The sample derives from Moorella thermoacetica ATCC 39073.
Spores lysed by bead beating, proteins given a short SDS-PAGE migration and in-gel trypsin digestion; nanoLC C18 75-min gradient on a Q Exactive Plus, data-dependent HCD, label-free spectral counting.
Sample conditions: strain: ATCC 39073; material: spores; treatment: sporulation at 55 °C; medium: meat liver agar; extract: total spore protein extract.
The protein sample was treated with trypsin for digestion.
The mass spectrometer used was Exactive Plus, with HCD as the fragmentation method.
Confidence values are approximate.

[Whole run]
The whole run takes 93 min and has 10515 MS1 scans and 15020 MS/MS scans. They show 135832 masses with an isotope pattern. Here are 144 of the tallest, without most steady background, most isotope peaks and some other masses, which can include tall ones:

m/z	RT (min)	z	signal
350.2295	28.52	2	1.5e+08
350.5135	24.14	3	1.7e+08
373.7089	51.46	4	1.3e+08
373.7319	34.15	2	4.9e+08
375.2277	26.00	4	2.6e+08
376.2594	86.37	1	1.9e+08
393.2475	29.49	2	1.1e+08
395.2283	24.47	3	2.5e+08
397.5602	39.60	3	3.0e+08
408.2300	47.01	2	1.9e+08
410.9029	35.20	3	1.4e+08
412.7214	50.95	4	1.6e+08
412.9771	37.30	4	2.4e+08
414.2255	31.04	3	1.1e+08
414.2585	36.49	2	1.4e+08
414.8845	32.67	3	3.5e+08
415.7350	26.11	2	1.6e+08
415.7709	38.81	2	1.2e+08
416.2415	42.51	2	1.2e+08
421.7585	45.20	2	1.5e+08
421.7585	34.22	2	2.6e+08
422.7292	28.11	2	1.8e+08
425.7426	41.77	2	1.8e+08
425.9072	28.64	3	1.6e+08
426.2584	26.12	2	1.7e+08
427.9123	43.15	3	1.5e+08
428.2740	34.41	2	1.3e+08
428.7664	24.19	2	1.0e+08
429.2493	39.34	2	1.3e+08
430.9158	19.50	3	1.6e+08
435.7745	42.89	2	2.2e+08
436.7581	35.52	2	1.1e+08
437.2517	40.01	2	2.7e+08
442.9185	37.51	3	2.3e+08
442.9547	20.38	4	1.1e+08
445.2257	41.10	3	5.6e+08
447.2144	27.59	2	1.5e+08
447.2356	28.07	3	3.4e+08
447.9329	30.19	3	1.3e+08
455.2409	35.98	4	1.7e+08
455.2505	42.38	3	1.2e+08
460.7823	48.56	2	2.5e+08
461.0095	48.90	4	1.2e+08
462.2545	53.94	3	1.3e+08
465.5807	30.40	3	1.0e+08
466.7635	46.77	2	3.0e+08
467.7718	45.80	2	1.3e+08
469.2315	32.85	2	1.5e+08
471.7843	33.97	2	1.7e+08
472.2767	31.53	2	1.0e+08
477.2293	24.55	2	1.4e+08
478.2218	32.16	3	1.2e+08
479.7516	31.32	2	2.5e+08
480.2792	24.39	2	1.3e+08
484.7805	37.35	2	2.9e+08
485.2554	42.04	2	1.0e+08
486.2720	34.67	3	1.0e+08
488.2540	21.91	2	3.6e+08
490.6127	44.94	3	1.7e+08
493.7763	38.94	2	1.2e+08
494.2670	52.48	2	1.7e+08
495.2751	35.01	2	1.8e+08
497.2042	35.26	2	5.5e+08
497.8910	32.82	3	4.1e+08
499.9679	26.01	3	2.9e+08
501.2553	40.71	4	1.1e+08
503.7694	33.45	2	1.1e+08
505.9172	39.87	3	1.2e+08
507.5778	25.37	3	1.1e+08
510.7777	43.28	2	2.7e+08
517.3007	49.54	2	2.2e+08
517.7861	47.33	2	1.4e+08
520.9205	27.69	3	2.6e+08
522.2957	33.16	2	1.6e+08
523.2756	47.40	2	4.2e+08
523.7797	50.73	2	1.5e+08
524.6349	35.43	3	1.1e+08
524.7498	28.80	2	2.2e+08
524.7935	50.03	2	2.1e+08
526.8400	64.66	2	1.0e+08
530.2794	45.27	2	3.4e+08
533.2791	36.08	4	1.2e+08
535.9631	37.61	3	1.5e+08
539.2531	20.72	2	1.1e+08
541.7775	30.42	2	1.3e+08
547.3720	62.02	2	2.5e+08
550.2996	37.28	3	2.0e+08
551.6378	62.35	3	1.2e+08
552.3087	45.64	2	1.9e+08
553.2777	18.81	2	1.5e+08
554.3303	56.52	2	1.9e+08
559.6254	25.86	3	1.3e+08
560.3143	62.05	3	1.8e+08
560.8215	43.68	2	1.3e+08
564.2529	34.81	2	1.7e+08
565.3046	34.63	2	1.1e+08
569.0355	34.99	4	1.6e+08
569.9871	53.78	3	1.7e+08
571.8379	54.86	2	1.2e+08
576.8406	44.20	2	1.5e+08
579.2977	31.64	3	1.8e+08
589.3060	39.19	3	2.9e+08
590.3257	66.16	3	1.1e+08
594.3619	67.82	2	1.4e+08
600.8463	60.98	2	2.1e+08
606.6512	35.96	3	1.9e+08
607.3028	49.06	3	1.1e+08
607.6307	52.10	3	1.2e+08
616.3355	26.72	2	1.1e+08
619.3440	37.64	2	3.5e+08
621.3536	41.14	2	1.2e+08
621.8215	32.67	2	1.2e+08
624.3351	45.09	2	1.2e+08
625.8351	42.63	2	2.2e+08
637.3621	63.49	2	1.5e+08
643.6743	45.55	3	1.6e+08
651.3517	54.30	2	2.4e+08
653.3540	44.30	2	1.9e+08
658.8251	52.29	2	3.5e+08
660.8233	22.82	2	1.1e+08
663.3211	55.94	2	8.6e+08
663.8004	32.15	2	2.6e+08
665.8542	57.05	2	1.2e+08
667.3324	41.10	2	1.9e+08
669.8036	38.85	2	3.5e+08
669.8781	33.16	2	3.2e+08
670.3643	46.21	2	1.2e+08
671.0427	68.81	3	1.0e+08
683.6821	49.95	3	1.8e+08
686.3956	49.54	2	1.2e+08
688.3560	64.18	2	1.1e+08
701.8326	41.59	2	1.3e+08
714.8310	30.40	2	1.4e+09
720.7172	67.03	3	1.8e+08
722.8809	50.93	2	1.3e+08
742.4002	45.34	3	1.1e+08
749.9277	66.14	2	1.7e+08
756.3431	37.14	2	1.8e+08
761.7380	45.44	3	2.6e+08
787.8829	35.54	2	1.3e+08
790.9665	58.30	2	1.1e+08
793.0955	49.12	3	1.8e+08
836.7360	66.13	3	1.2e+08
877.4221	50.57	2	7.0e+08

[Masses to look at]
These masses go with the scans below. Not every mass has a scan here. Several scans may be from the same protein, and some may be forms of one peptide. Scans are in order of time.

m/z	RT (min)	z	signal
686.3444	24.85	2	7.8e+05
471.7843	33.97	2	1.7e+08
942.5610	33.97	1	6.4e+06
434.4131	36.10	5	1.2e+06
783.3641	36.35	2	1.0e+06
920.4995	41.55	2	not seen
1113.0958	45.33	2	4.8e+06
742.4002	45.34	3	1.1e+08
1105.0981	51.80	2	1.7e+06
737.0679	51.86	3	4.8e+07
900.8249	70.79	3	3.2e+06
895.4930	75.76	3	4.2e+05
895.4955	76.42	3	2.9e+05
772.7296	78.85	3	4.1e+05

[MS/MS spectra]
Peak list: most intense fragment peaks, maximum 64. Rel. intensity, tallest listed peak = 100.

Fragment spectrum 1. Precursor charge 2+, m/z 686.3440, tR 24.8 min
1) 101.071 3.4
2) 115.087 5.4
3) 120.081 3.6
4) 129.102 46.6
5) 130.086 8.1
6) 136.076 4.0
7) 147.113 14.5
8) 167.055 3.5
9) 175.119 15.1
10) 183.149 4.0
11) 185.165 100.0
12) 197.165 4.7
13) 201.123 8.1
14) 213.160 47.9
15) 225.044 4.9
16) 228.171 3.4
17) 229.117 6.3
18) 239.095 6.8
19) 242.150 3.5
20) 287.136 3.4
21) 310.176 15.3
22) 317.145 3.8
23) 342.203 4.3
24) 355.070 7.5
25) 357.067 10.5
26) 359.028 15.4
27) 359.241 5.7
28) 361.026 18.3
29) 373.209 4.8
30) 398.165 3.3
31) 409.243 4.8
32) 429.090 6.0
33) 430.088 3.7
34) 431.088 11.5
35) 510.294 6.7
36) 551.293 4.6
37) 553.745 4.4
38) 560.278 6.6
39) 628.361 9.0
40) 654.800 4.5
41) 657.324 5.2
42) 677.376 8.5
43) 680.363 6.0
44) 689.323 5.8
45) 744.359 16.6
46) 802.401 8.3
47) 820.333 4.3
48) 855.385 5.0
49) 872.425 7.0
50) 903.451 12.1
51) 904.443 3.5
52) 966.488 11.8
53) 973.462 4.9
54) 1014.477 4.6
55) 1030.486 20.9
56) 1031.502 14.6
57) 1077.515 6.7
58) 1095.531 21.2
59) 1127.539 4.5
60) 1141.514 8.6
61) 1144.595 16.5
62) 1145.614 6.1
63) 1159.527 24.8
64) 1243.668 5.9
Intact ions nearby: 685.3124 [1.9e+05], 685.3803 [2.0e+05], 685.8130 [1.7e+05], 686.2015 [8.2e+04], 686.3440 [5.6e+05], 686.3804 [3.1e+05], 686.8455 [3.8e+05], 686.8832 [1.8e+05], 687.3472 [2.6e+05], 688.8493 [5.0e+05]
Annotated peaks:
y1 +K 147.113
y2 +Y 310.176
y3 +V 409.243
y4 +T 510.294
y5 +M[+15.9949] 657.324
y6 +S 744.359
y7 +Q 872.425
y8 +T 973.462
y9 +G 1030.486
y10 +E 1159.527
b2 +IV 213.160
b3 +E 342.203
y1-H2O 129.102
y1-NH3 130.086
y6-CH4SO 680.363
y7-NH3 855.385
y9-CH4SO 966.488
y10-CH4SO 1095.531
y10-H2O 1141.514
a2 185.165
int TV 201.123
int VE 229.117
int GTQ 287.136
int TQS 317.145
immonium Q 101.071
immonium Y 136.076
Putative peptide: IVEGTQSM[+15.9949]TVYK
Match confidence: near certain, 99%
Protein: D-xylose-binding periplasmic protein (Moth_2022, Q2RGX1)

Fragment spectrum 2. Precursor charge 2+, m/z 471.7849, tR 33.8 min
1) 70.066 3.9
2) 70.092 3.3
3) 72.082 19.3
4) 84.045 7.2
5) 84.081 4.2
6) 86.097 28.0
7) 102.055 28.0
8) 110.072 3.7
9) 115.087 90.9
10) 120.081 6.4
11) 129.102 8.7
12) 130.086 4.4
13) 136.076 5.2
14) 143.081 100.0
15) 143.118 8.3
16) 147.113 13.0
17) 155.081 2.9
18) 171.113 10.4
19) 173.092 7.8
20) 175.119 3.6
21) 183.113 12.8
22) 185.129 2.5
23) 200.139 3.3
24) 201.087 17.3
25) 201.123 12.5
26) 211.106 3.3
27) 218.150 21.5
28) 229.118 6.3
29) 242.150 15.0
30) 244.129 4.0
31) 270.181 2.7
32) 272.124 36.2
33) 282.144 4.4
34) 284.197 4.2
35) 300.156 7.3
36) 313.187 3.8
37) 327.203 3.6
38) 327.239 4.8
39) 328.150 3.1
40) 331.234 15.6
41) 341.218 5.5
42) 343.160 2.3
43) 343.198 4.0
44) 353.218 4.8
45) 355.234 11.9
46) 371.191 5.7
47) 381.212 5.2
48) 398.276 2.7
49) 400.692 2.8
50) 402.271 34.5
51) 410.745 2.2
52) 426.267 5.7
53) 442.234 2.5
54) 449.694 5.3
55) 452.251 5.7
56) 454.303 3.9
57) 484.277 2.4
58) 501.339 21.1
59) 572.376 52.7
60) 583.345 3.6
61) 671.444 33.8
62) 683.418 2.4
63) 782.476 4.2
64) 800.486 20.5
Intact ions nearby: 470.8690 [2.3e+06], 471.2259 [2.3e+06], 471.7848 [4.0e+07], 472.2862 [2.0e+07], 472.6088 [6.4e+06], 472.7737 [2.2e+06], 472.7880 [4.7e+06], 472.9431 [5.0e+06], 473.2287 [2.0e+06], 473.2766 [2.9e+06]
Annotated peaks:
y1 +K 147.113
y2 +A 218.150
y3 +L 331.234
y4 +A 402.271
y5 +V 501.339
y6 +A 572.376
y7 +V 671.444
y8 +E 800.486
b2 +AA 143.081
b3 +E 272.124
b4 +V 371.191
b5 +A 442.234
y1-H2O 129.102
y1-NH3 130.086
y2-H2O 200.139
y2-NH3 201.123
y8-H2O 782.476
a2 115.087
a3 244.129
a4 343.198
int VA-CO 143.118
int VA 171.113
int AE-CO 173.092
int AL 185.129
int AE 201.087
int EV-H2O 211.106
int EV 229.118
int AVA 242.150
int VAV 270.181
int AEV-H2O 282.144
int VAL 284.197
int AEV 300.156
int VAVA 341.218
int AVAL 355.234
immonium V 72.082
immonium E-H2O 84.045
immonium K-NH3 84.081
immonium L/I 86.097
immonium E 102.055
Putative peptide: AAEVAVALAK
Match confidence: near certain, 99%
Protein: D-xylose-binding periplasmic protein (Moth_2022, Q2RGX1)

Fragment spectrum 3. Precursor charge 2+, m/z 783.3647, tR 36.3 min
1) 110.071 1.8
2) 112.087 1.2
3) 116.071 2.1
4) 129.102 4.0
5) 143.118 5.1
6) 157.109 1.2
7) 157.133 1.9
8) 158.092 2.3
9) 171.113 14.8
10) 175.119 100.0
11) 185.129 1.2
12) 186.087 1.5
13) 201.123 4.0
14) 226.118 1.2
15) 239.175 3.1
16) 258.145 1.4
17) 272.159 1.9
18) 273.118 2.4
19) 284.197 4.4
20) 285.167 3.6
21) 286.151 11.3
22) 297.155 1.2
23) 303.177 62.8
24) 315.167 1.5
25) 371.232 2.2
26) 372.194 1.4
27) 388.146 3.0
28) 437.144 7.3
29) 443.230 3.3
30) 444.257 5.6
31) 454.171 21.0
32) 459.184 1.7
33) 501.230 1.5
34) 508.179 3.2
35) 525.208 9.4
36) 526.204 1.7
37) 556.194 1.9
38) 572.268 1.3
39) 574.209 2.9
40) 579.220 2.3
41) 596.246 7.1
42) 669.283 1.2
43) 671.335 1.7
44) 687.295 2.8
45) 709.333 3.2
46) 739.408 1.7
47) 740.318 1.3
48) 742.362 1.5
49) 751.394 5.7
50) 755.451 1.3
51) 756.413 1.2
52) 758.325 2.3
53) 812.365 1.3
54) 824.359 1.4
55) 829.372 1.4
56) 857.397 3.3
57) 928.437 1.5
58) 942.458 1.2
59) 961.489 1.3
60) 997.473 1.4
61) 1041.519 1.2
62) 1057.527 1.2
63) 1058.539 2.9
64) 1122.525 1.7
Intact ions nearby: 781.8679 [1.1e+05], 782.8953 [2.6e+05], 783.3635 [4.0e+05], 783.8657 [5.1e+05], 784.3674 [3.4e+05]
Annotated peaks:
y1 +R 175.119
y2 +Q 303.177
y3 +C[+47.9847] 454.171
y4 +A 525.208
y5 +A 596.246
y6 +L 709.333
y7 +D 824.359
b2 +VA 171.113
b3 +I 284.197
b4 +S 371.232
b7 +GQD 671.335
b9 +AD 857.397
b11 +LA 1041.519
y1-H2O 157.109
y1-NH3 158.092
y2-H2O 285.167
y2-NH3 286.151
y3-NH3 437.144
y4-NH3 508.179
y5-NH3 579.220
a2 143.118
int AI-CO 157.133
int AI 185.129
int GQ 186.087
int IS 201.123
int ISG 258.145
int AIS 272.159
int SGQ 273.118
int SGQD 388.146
immonium R-NH3 112.087
Putative peptide: VAISGQDADLAAC[+47.9847]QR
Match confidence: very likely, 90%
Protein: D-xylose-binding periplasmic protein (Moth_2022, Q2RGX1)

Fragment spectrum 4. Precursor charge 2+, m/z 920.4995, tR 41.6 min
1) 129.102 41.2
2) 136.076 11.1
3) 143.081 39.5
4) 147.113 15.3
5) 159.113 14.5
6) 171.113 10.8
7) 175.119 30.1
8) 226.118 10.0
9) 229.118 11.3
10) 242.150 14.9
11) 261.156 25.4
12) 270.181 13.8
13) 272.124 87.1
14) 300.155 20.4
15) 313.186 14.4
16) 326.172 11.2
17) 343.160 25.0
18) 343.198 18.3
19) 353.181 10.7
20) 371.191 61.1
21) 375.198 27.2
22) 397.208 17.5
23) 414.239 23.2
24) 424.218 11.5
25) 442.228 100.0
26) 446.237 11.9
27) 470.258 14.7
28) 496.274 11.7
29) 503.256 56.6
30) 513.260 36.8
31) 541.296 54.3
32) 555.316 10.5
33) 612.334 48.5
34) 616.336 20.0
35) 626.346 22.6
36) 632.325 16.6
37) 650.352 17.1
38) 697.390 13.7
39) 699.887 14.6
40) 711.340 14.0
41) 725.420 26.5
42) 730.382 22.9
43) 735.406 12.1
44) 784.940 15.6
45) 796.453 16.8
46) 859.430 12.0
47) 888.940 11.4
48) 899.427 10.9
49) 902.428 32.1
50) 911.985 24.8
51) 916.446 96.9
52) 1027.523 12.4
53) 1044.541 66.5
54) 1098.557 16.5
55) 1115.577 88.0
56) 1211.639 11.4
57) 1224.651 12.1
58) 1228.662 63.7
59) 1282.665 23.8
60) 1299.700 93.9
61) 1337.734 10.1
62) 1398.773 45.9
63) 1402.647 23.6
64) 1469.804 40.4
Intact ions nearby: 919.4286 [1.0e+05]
Against scan 2, this peptide measures about 897.43 Da heavier. The peaks in common include that scan's b2, b3, b4, b5 and y1. Shifted by that mass: scan 2's y2 to 1115.577 (y11 here), y3 to 1228.662 (y12 here), y4 to 1299.700 (y13 here), y5 to 1398.773 (y14 here), y6 to 1469.804 (y15 here).
Annotated peaks:
y1 +K 147.113
y2 +N 261.156
y3 +N 375.198
y4 +A 446.237
y5 +G 503.256
y6 +I 616.336
y7 +N 730.382
y8 +E 859.430
y9 +G 916.446
y10 +K 1044.541
y11 +A 1115.577
y12 +L 1228.662
y13 +A 1299.700
y13++ 650.352
y14 +V 1398.773
y14++ 699.887
y15 +A 1469.804
y15++ 735.406
y16++ +V 784.940
b2 +AA 143.081
b3 +E 272.124
b4 +V 371.191
b5 +A 442.228
b6 +V 541.296
b7 +A 612.334
b8 +L 725.420
b9 +A 796.453
b13 1224.651
b14 +I 1337.734
y1-H2O 129.102
y9-NH3 899.427
y10-NH3 1027.523
y11-NH3 1098.557
y12-NH3 1211.639
y13-NH3 1282.665
b4-H2O 353.181
b5-H2O 424.218
a4 343.198
parent-NH3++ 911.985
int VA 171.113
int EV 229.118
int AVA 242.150
int VAV 270.181
int AEV 300.155
Putative peptide: AAEVAVALAKGENIGANNK
Match confidence: near certain, 99%
Protein: D-xylose-binding periplasmic protein (Moth_2022, Q2RGX1)

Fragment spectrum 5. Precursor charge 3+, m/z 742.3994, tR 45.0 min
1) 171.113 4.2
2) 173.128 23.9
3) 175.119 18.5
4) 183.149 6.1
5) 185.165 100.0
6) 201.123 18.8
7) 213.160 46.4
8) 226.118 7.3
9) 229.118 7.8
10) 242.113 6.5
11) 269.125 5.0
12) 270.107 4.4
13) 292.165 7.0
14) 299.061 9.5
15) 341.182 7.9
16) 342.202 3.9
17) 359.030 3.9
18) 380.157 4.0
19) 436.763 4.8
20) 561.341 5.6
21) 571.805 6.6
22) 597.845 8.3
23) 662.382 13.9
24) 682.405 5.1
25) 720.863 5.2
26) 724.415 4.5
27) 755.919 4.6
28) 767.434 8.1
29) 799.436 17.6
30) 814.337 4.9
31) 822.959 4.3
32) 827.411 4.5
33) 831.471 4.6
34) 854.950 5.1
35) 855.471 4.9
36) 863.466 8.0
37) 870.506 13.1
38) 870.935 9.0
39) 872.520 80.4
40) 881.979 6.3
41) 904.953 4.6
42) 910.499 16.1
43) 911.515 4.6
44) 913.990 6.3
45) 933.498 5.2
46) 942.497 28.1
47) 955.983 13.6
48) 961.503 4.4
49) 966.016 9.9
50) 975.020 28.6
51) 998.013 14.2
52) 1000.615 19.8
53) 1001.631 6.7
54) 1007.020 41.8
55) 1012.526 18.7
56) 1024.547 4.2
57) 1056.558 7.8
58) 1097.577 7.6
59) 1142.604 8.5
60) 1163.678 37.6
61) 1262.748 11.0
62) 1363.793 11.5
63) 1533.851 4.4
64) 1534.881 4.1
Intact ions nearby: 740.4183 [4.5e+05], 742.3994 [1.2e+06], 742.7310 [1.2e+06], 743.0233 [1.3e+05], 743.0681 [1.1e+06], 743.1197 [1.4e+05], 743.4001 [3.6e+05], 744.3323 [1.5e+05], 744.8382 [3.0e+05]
Against scan 1, this peptide measures about 853.50 Da heavier. Shared peaks include that scan's b2 and b3. Moved by the same mass: scan 1's y1 to 1000.615 (y9 here), y2 to 1163.678 (y10 here), y3 to 1262.748 (y11 here), y4 to 1363.793 (y12 here).
Annotated peaks:
y1 +R 175.119
y5 561.341
y6 +T 662.382
y8 +PI 872.520
y8++ 436.763
y9 +K 1000.615
y10 +Y 1163.678
y11 +V 1262.748
y12 +T 1363.793
y12++ 682.405
y13++ +M[+15.9949] 755.919
y14++ +S 799.436
y15++ +Q 863.466
y16++ +T 913.990
y17++ +G 942.497
y18++ +E 1007.020
y19++ +V 1056.558
b2 +IV 213.160
b3 +E 342.202
y14-CH4SO++ 767.434
y15-CH4SO++ 831.471
y15-NH3++ 854.950
y17-CH4SO++ 910.499
y17-H2O++ 933.498
y18-CH4SO++ 975.020
y18-H2O++ 998.013
a2 185.165
int TV-CO 173.128
int TV 201.123
int VE 229.118
int YK 292.165
Putative peptide: IVEGTQSM[+15.9949]TVYKPITTLATR
Match confidence: near certain, 99%
Protein: D-xylose-binding periplasmic protein (Moth_2022, Q2RGX1)

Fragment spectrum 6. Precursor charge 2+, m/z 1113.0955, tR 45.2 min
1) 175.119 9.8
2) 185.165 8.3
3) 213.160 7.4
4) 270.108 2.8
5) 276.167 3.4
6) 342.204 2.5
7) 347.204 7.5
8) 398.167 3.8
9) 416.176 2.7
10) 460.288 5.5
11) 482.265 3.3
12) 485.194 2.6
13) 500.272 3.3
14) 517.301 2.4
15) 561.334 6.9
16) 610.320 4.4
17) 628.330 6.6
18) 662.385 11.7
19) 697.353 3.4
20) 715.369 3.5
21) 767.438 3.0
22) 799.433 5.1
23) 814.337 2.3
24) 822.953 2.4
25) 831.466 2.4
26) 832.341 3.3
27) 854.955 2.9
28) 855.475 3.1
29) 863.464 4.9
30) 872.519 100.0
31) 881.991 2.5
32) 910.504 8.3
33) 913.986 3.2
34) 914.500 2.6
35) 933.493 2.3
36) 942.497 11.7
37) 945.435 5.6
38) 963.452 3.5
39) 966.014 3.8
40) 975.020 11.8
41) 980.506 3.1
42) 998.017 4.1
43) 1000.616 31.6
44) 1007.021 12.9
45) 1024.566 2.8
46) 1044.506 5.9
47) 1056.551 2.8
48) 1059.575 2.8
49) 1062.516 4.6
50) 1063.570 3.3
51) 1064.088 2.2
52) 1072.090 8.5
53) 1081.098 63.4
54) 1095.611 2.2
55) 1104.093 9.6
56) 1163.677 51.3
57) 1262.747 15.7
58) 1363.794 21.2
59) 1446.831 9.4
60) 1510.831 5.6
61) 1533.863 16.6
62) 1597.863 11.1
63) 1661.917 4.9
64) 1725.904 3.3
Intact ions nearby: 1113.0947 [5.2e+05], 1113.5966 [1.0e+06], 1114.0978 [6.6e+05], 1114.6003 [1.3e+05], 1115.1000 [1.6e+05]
The same neutral mass as scan 5, in a different charge state and at about the same time. Recurring here: scan 5's y11, y12, y14++, y15++, y16++, y17++, y18++ and y19++.
Annotated peaks:
y1 +R 175.119
y2 +T 276.167
y3 +A 347.204
y4 +L 460.288
y5 +T 561.334
y6 +T 662.385
y8 +PI 872.519
y9 +K 1000.616
y10 +Y 1163.677
y11 +V 1262.747
y12 +T 1363.794
y13 +M[+15.9949] 1510.831
y14 +S 1597.863
y14++ 799.433
y15++ +Q 863.464
y16++ +T 913.986
y17++ +G 942.497
y18++ +E 1007.021
y19++ +V 1056.551
b2 +IV 213.160
b3 +E 342.204
b5 +GT 500.272
b6 +Q 628.330
b7 +S 715.369
b9 +M[+15.9949]T 963.452
b10 +V 1062.516
y13-CH4SO 1446.831
y14-CH4SO 1533.863
y14-CH4SO++ 767.438
y15-CH4SO 1661.917
y15-CH4SO++ 831.466
y15-NH3++ 854.955
y16-CH4SO++ 881.991
y17-CH4SO++ 910.504
y17-H2O++ 933.493
y18-CH4SO++ 975.020
y18-H2O++ 998.017
b5-H2O 482.265
b6-H2O 610.320
b7-H2O 697.353
b9-H2O 945.435
b10-H2O 1044.506
a2 185.165
parent-CH4SO++ 1081.098
parent-H2O++ 1104.093
int EGTQ 416.176
Putative peptide: IVEGTQSM[+15.9949]TVYKPITTLATR
Match confidence: near certain, 99%
Protein: D-xylose-binding periplasmic protein (Moth_2022, Q2RGX1)

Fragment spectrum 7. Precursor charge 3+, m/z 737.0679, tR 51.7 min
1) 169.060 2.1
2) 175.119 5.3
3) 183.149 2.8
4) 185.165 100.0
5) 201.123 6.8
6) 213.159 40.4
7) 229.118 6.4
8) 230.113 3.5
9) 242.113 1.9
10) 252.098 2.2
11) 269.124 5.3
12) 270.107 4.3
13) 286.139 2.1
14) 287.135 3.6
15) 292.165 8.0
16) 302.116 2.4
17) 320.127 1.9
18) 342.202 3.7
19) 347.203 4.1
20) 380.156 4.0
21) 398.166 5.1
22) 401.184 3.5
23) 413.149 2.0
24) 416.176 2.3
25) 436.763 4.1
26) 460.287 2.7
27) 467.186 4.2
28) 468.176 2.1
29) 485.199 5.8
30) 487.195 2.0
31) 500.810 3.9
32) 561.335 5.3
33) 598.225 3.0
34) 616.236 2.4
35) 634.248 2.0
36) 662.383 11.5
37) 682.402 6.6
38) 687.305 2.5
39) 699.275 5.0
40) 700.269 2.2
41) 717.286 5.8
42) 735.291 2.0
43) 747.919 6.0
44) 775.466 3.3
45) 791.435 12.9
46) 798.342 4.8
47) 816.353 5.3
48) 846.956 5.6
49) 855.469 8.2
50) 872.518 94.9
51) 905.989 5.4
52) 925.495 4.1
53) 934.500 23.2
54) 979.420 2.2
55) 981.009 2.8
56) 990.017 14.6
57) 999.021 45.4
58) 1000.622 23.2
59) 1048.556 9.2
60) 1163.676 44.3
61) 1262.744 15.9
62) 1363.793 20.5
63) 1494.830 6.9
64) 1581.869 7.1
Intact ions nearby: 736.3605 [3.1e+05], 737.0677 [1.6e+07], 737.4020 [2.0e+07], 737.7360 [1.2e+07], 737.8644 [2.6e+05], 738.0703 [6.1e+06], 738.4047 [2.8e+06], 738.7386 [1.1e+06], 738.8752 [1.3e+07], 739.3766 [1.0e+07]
Compared with scan 5, this peptide measures about 15.99 Da lighter. Shared peaks include scan 5's y6, y8, y8++, y9, y10, y11, y12 and y12++. Moved by the same mass, divided by the ion's charge: that scan's y13++ to 747.919, y14++ to 791.435, y15++ to 855.469, y16++ to 905.989, y17++ to 934.500.
Annotated peaks:
y1 +R 175.119
y3 +AT 347.203
y4 +L 460.287
y5 +T 561.335
y6 +T 662.383
y7 +I 775.466
y8 +P 872.518
y8++ 436.763
y9 +K 1000.622
y9++ 500.810
y10 +Y 1163.676
y11 +V 1262.744
y12 +T 1363.793
y12++ 682.402
y13 +M 1494.830
y13++ 747.919
y14 +S 1581.869
y14++ 791.435
y15++ +Q 855.469
y16++ +T 905.989
y17++ +G 934.500
y18++ +E 999.021
y19++ +V 1048.556
b2 +IV 213.159
b3 +E 342.202
y15-NH3++ 846.956
y17-H2O++ 925.495
y18-H2O++ 990.017
a2 185.165
int TV 201.123
int VE 229.118
int TQ 230.113
int GTQ-H2O 269.124
int VEG 286.139
int GTQ 287.135
int YK 292.165
int SMT-H2O 302.116
int SMT 320.127
int EGTQ 416.176
Putative peptide: IVEGTQSMTVYKPITTLATR
Match confidence: near certain, 99%
Protein: D-xylose-binding periplasmic protein (Moth_2022, Q2RGX1)

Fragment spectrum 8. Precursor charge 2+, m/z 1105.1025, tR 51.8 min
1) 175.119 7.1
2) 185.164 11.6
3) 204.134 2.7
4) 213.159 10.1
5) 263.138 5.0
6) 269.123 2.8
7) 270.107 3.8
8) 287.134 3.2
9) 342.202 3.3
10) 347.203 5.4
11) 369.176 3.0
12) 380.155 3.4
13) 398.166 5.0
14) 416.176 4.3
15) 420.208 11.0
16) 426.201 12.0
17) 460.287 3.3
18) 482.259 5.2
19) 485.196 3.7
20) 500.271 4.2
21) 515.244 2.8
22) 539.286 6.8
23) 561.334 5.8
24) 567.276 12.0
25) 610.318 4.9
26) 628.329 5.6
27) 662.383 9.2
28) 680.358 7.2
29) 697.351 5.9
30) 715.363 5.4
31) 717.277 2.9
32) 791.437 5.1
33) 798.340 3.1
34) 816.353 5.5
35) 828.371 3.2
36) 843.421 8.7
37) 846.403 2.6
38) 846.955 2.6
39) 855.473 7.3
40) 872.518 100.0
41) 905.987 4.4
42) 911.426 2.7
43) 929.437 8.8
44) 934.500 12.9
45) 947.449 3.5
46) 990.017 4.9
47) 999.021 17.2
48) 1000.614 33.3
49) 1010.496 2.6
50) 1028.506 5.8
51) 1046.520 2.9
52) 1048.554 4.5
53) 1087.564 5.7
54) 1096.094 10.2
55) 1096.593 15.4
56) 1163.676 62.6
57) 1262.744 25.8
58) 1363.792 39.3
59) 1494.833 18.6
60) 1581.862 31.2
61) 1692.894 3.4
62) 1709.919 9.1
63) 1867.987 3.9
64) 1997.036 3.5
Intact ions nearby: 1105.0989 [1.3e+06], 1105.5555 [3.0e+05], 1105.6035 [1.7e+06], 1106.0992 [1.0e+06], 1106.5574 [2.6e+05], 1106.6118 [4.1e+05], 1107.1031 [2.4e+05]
Same neutral mass as scan 7, in a different charge state and at about the same time. Shared peaks include that scan's y13, y14, y14++, y15++, y16++, y17++, y18++ and y19++.
Annotated peaks:
y1 +R 175.119
y3 +AT 347.203
y4 +L 460.287
y5 +T 561.334
y6 +T 662.383
y8 +PI 872.518
y9 +K 1000.614
y10 +Y 1163.676
y11 +V 1262.744
y12 +T 1363.792
y13 +M 1494.833
y14 +S 1581.862
y14++ 791.437
y15 +Q 1709.919
y15++ 855.473
y16++ +T 905.987
y17 +G 1867.987
y17++ 934.500
y18 +E 1997.036
y18++ 999.021
y19++ +V 1048.554
b2 +IV 213.159
b3 +E 342.202
b5 +GT 500.271
b6 +Q 628.329
b7 +S 715.363
b8 +M 846.403
b9 +T 947.449
b10 +V 1046.520
y15-NH3 1692.894
y15-NH3++ 846.955
y18-H2O++ 990.017
b5-H2O 482.259
b6-H2O 610.318
b7-H2O 697.351
b9-H2O 929.437
b10-H2O 1028.506
a2 185.164
parent-H2O++ 1096.094
parent-NH3++ 1096.593
int VY 263.138
int GTQ-H2O 269.123
int GTQ 287.134
int EGTQ 416.176
Putative peptide: IVEGTQSMTVYKPITTLATR
Match confidence: near certain, 99%
Protein: D-xylose-binding periplasmic protein (Moth_2022, Q2RGX1)

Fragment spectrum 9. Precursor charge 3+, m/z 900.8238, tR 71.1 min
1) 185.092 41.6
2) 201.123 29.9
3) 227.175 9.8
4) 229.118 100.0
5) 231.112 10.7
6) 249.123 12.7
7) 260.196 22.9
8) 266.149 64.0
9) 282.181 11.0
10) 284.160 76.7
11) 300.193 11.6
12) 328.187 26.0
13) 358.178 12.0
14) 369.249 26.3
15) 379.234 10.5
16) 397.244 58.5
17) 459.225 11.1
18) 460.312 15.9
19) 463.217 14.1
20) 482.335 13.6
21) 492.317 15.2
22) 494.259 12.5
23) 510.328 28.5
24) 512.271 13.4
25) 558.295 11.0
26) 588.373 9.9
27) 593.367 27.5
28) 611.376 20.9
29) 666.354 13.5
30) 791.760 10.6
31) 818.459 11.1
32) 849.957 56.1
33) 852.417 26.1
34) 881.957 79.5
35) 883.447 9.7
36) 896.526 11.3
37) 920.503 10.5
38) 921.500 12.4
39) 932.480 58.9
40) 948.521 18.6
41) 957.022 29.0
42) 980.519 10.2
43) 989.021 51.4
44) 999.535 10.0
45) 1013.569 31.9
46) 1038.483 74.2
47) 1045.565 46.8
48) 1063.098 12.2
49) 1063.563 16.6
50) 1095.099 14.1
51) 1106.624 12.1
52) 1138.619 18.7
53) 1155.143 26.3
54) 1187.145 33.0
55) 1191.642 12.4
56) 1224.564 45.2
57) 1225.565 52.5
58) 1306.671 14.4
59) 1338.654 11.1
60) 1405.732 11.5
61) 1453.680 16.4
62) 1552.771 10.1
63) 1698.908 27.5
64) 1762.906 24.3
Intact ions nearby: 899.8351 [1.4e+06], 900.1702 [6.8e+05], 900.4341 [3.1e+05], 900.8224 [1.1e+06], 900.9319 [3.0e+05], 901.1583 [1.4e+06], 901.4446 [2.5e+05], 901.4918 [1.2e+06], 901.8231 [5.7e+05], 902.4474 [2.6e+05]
Annotated peaks:
y2 +IK 260.196
y4 +TV 460.312
y5 +Q 588.373
y8 +NM[+15.9949]V 948.521
y10 +KD 1191.642
y11 +D 1306.671
y12 +V 1405.732
y13 +M[+15.9949] 1552.771
y15 +PI 1762.906
y15++ 881.957
y16++ +T 932.480
y17++ +L 989.021
y18++ +L 1045.565
y19++ +V 1095.099
y20++ +S 1138.619
y21++ +P 1187.145
y21+++ 791.760
b2 +ID 229.118
b3 +V 328.187
b5 +PS 512.271
y15-CH4SO 1698.908
y15-CH4SO++ 849.957
y17-CH4SO++ 957.022
y17-NH3++ 980.519
y18-CH4SO++ 1013.569
y19-CH4SO++ 1063.098
y20-CH4SO++ 1106.624
y21-CH4SO++ 1155.143
b5-H2O 494.259
a2 201.123
a3 300.193
int PS 185.092
int LL 227.175
int VPS-H2O 266.149
int VPS 284.160
int PIM[+15.9949] 358.178
int PSVL 397.244
int TPIM[+15.9949] 459.225
int PSVLL 510.328
int PSVLLT 611.376
Putative peptide: IDVPSVLLTPIM[+15.9949]VDKDNM[+15.9949]VQTVIK
Match confidence: near certain, 99%
Protein: D-xylose-binding periplasmic protein (Moth_2022, Q2RGX1)

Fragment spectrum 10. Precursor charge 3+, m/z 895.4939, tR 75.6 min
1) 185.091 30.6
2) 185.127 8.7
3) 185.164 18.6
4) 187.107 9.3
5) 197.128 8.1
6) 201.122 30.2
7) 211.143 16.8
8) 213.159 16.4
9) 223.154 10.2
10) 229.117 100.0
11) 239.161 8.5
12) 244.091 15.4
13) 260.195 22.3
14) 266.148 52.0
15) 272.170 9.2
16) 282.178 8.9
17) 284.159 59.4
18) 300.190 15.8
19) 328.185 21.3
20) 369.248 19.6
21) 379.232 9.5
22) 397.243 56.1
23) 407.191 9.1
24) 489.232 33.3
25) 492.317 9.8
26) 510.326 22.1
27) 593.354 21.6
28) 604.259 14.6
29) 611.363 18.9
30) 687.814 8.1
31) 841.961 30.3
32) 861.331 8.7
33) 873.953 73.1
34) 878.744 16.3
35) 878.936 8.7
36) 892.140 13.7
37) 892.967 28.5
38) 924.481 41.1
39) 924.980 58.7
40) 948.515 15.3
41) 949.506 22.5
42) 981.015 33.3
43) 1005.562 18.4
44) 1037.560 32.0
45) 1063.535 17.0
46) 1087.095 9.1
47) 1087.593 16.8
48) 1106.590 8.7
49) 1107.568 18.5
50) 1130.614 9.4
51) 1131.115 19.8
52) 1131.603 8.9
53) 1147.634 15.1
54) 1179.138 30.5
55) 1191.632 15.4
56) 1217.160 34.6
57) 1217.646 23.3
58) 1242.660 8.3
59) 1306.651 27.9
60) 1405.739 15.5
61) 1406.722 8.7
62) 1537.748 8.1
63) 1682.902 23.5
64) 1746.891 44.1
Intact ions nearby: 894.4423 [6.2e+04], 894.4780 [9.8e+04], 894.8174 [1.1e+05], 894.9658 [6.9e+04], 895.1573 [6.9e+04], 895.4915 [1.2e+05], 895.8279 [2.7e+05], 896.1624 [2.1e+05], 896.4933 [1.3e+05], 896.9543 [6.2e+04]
Against scan 9, the neutral mass is about 15.99 Da lighter. The peaks in common include that scan's b2, b3, y2, y8, y10, y11 and y12. Shifted by that mass, divided by the ion's charge: scan 9's y15 to 1746.891, y15++ to 873.953, y16++ to 924.481, y17++ to 981.015, y18++ to 1037.560.
Annotated peaks:
y2 +IK 260.195
y8 948.515
y9 +D 1063.535
y10 +K 1191.632
y11 +D 1306.651
y12 +V 1405.739
y15 +PIM 1746.891
y15++ 873.953
y16++ +T 924.481
y17++ +L 981.015
y18++ +L 1037.560
y19++ +V 1087.095
y20++ +S 1130.614
y21++ +P 1179.138
b2 +ID 229.117
b3 +V 328.185
y11-CH4SO 1242.660
y15-CH4SO 1682.902
y15-CH4SO++ 841.961
y18-CH4SO++ 1005.562
a2 201.122
a3 300.190
int VPS-H2O 266.148
int VPS 284.159
int PSVL 397.243
int PSVLL 510.326
y16++ 13C 924.980
y19++ 13C 1087.593
y20++ 13C 1131.115
Putative peptide: IDVPSVLLTPIMVDKDNM[+15.9949]VQTVIK
Match confidence: near certain, 99%
Protein: D-xylose-binding periplasmic protein (Moth_2022, Q2RGX1)

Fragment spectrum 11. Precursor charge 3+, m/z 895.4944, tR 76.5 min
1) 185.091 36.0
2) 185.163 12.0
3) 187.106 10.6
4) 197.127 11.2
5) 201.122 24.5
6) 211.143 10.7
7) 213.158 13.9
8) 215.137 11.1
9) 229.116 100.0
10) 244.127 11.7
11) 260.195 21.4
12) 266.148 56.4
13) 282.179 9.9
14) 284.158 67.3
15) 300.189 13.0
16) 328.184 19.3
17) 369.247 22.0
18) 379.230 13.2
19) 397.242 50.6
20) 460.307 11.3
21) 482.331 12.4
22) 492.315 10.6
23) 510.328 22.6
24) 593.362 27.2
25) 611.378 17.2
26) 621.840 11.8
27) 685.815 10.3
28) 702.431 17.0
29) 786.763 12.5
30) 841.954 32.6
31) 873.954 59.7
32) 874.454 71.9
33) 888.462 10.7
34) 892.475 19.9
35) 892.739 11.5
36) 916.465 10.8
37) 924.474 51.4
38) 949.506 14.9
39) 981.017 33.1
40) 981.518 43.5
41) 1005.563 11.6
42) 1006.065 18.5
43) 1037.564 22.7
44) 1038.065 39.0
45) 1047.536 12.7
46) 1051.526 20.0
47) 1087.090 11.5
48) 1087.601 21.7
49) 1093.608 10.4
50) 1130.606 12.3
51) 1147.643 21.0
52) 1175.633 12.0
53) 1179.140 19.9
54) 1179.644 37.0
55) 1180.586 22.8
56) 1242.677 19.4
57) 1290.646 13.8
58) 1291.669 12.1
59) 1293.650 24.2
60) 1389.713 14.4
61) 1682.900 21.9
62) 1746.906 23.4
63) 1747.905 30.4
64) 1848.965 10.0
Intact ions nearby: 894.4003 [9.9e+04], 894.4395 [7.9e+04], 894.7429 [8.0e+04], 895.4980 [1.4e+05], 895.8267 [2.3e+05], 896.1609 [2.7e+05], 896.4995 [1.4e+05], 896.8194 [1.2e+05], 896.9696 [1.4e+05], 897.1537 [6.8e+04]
The same precursor as scan 10. A modification may sit on another residue here, which would move the fragments between the two sites. Shared peaks include scan 10's y15, y15++, y16++, y17++, y18++, y19++, y20++ and y21++.
Annotated peaks:
y2 +IK 260.195
y4 +TV 460.307
y9 1047.536
y10 +K 1175.633
y15 1746.906
y15++ 873.954
y16++ +T 924.474
y17++ +L 981.017
y18++ +L 1037.564
y19++ +V 1087.090
y20++ +S 1130.606
y21++ +P 1179.140
b2 +ID 229.116
b3 +V 328.184
y15-CH4SO 1682.900
y15-CH4SO++ 841.954
y16-CH4SO++ 892.475
y18-CH4SO++ 1005.563
b17-H2O 1848.965
a2 201.122
a3 300.189
int VPS-H2O 266.148
int VPS 284.158
int PSVL 397.242
int PSVLL 510.328
y15++ 13C 874.454
y17++ 13C 981.518
y18-CH4SO++ 13C 1006.065
y18++ 13C 1038.065
y19++ 13C 1087.601
y21++ 13C 1179.644
y15 13C 1747.905
Putative peptide: IDVPSVLLTPIM[+15.9949]VDKDNMVQTVIK
Match confidence: near certain, 99%
Protein: D-xylose-binding periplasmic protein (Moth_2022, Q2RGX1)

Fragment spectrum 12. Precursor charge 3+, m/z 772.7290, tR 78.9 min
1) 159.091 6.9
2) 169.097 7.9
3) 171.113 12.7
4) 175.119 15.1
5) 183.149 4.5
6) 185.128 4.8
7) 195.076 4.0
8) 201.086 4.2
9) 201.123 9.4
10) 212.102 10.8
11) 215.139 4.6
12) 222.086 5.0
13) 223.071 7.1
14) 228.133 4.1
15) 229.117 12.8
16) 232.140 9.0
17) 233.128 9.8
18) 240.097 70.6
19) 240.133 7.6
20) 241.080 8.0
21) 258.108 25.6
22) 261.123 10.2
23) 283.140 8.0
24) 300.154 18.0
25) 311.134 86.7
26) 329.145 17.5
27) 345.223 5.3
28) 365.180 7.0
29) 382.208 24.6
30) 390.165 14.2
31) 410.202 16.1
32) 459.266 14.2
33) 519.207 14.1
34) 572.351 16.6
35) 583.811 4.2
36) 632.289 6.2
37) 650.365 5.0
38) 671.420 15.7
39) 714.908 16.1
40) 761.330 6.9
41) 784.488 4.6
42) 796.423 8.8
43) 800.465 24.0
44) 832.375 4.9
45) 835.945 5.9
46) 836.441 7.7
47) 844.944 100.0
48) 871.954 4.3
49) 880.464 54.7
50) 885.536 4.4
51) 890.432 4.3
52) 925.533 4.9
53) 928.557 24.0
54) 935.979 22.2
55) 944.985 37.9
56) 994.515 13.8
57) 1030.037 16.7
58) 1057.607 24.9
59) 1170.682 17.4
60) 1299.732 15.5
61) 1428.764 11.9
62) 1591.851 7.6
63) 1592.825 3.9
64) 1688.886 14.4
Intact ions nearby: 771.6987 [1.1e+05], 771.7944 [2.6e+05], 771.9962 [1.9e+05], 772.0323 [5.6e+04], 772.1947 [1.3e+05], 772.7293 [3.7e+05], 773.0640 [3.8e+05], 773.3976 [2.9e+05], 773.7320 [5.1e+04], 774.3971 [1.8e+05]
Annotated peaks:
y1 +R 175.119
y2 +G 232.140
y3 +L 345.223
y4 +N 459.266
y5 +L 572.351
y6 +V 671.420
y7 +E 800.465
y8 +K 928.557
y9 +E 1057.607
y10 +L 1170.682
y11 +E 1299.732
y11++ 650.365
y12 +E 1428.764
y13++ +Y 796.423
y14 +P 1688.886
y14++ 844.944
y15++ +A 880.464
y16++ +E 944.985
y17++ +V 994.515
y18++ +A 1030.037
b2 +EQ 258.108
b3 +A 329.145
y14-H2O++ 835.945
y14-NH3++ 836.441
y15-NH3++ 871.954
y16-H2O++ 935.979
b2-H2O 240.097
b2-NH3 241.080
b3-H2O 311.134
b4-H2O 410.202
int AP 169.097
int AV 171.113
int EA 201.086
int VE-CO 201.123
int LN 228.133
int VE 229.117
int PY-CO 233.128
int PY 261.123
int AVE 300.154
int PYE 390.165
int PYEE 519.207
int PYEEL 632.289
int PYEELE 761.330
Putative peptide: EQAVEAPYEELEKEVLNLGR
Match confidence: near certain, 99%
Protein: Ribonuclease P protein component (Moth_2523, Q2RFI4)

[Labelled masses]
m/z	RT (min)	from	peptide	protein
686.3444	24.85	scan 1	IVEGTQSM[+15.9949]TVYK	D-xylose-binding periplasmic protein (Q2RGX1)
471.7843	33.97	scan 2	AAEVAVALAK	D-xylose-binding periplasmic protein (Q2RGX1)
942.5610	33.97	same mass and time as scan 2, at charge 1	AAEVAVALAK	D-xylose-binding periplasmic protein (Q2RGX1)
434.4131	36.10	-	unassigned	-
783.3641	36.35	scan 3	VAISGQDADLAAC[+47.9847]QR	D-xylose-binding periplasmic protein (Q2RGX1)
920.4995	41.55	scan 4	AAEVAVALAKGENIGANNK	D-xylose-binding periplasmic protein (Q2RGX1)
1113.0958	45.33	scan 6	IVEGTQSM[+15.9949]TVYKPITTLATR	D-xylose-binding periplasmic protein (Q2RGX1)
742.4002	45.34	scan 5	IVEGTQSM[+15.9949]TVYKPITTLATR	D-xylose-binding periplasmic protein (Q2RGX1)
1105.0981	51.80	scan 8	IVEGTQSMTVYKPITTLATR	D-xylose-binding periplasmic protein (Q2RGX1)
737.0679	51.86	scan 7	IVEGTQSMTVYKPITTLATR	D-xylose-binding periplasmic protein (Q2RGX1)
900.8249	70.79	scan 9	IDVPSVLLTPIM[+15.9949]VDKDNM[+15.9949]VQTVIK	D-xylose-binding periplasmic protein (Q2RGX1)
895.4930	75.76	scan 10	IDVPSVLLTPIMVDKDNM[+15.9949]VQTVIK	D-xylose-binding periplasmic protein (Q2RGX1)
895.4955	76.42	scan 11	IDVPSVLLTPIM[+15.9949]VDKDNMVQTVIK	D-xylose-binding periplasmic protein (Q2RGX1)
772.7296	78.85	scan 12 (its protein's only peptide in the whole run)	EQAVEAPYEELEKEVLNLGR	Ribonuclease P protein component (Q2RFI4) (rests on one peptide)

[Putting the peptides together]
- Scans 1, 2, 3, 4, 5, 6, 7, 8, 9, 10 and 11: 6 peptides of D-xylose-binding periplasmic protein (Moth_2022, Q2RGX1). These scans cover residues 262-315 and 321-344 of its 381 residues.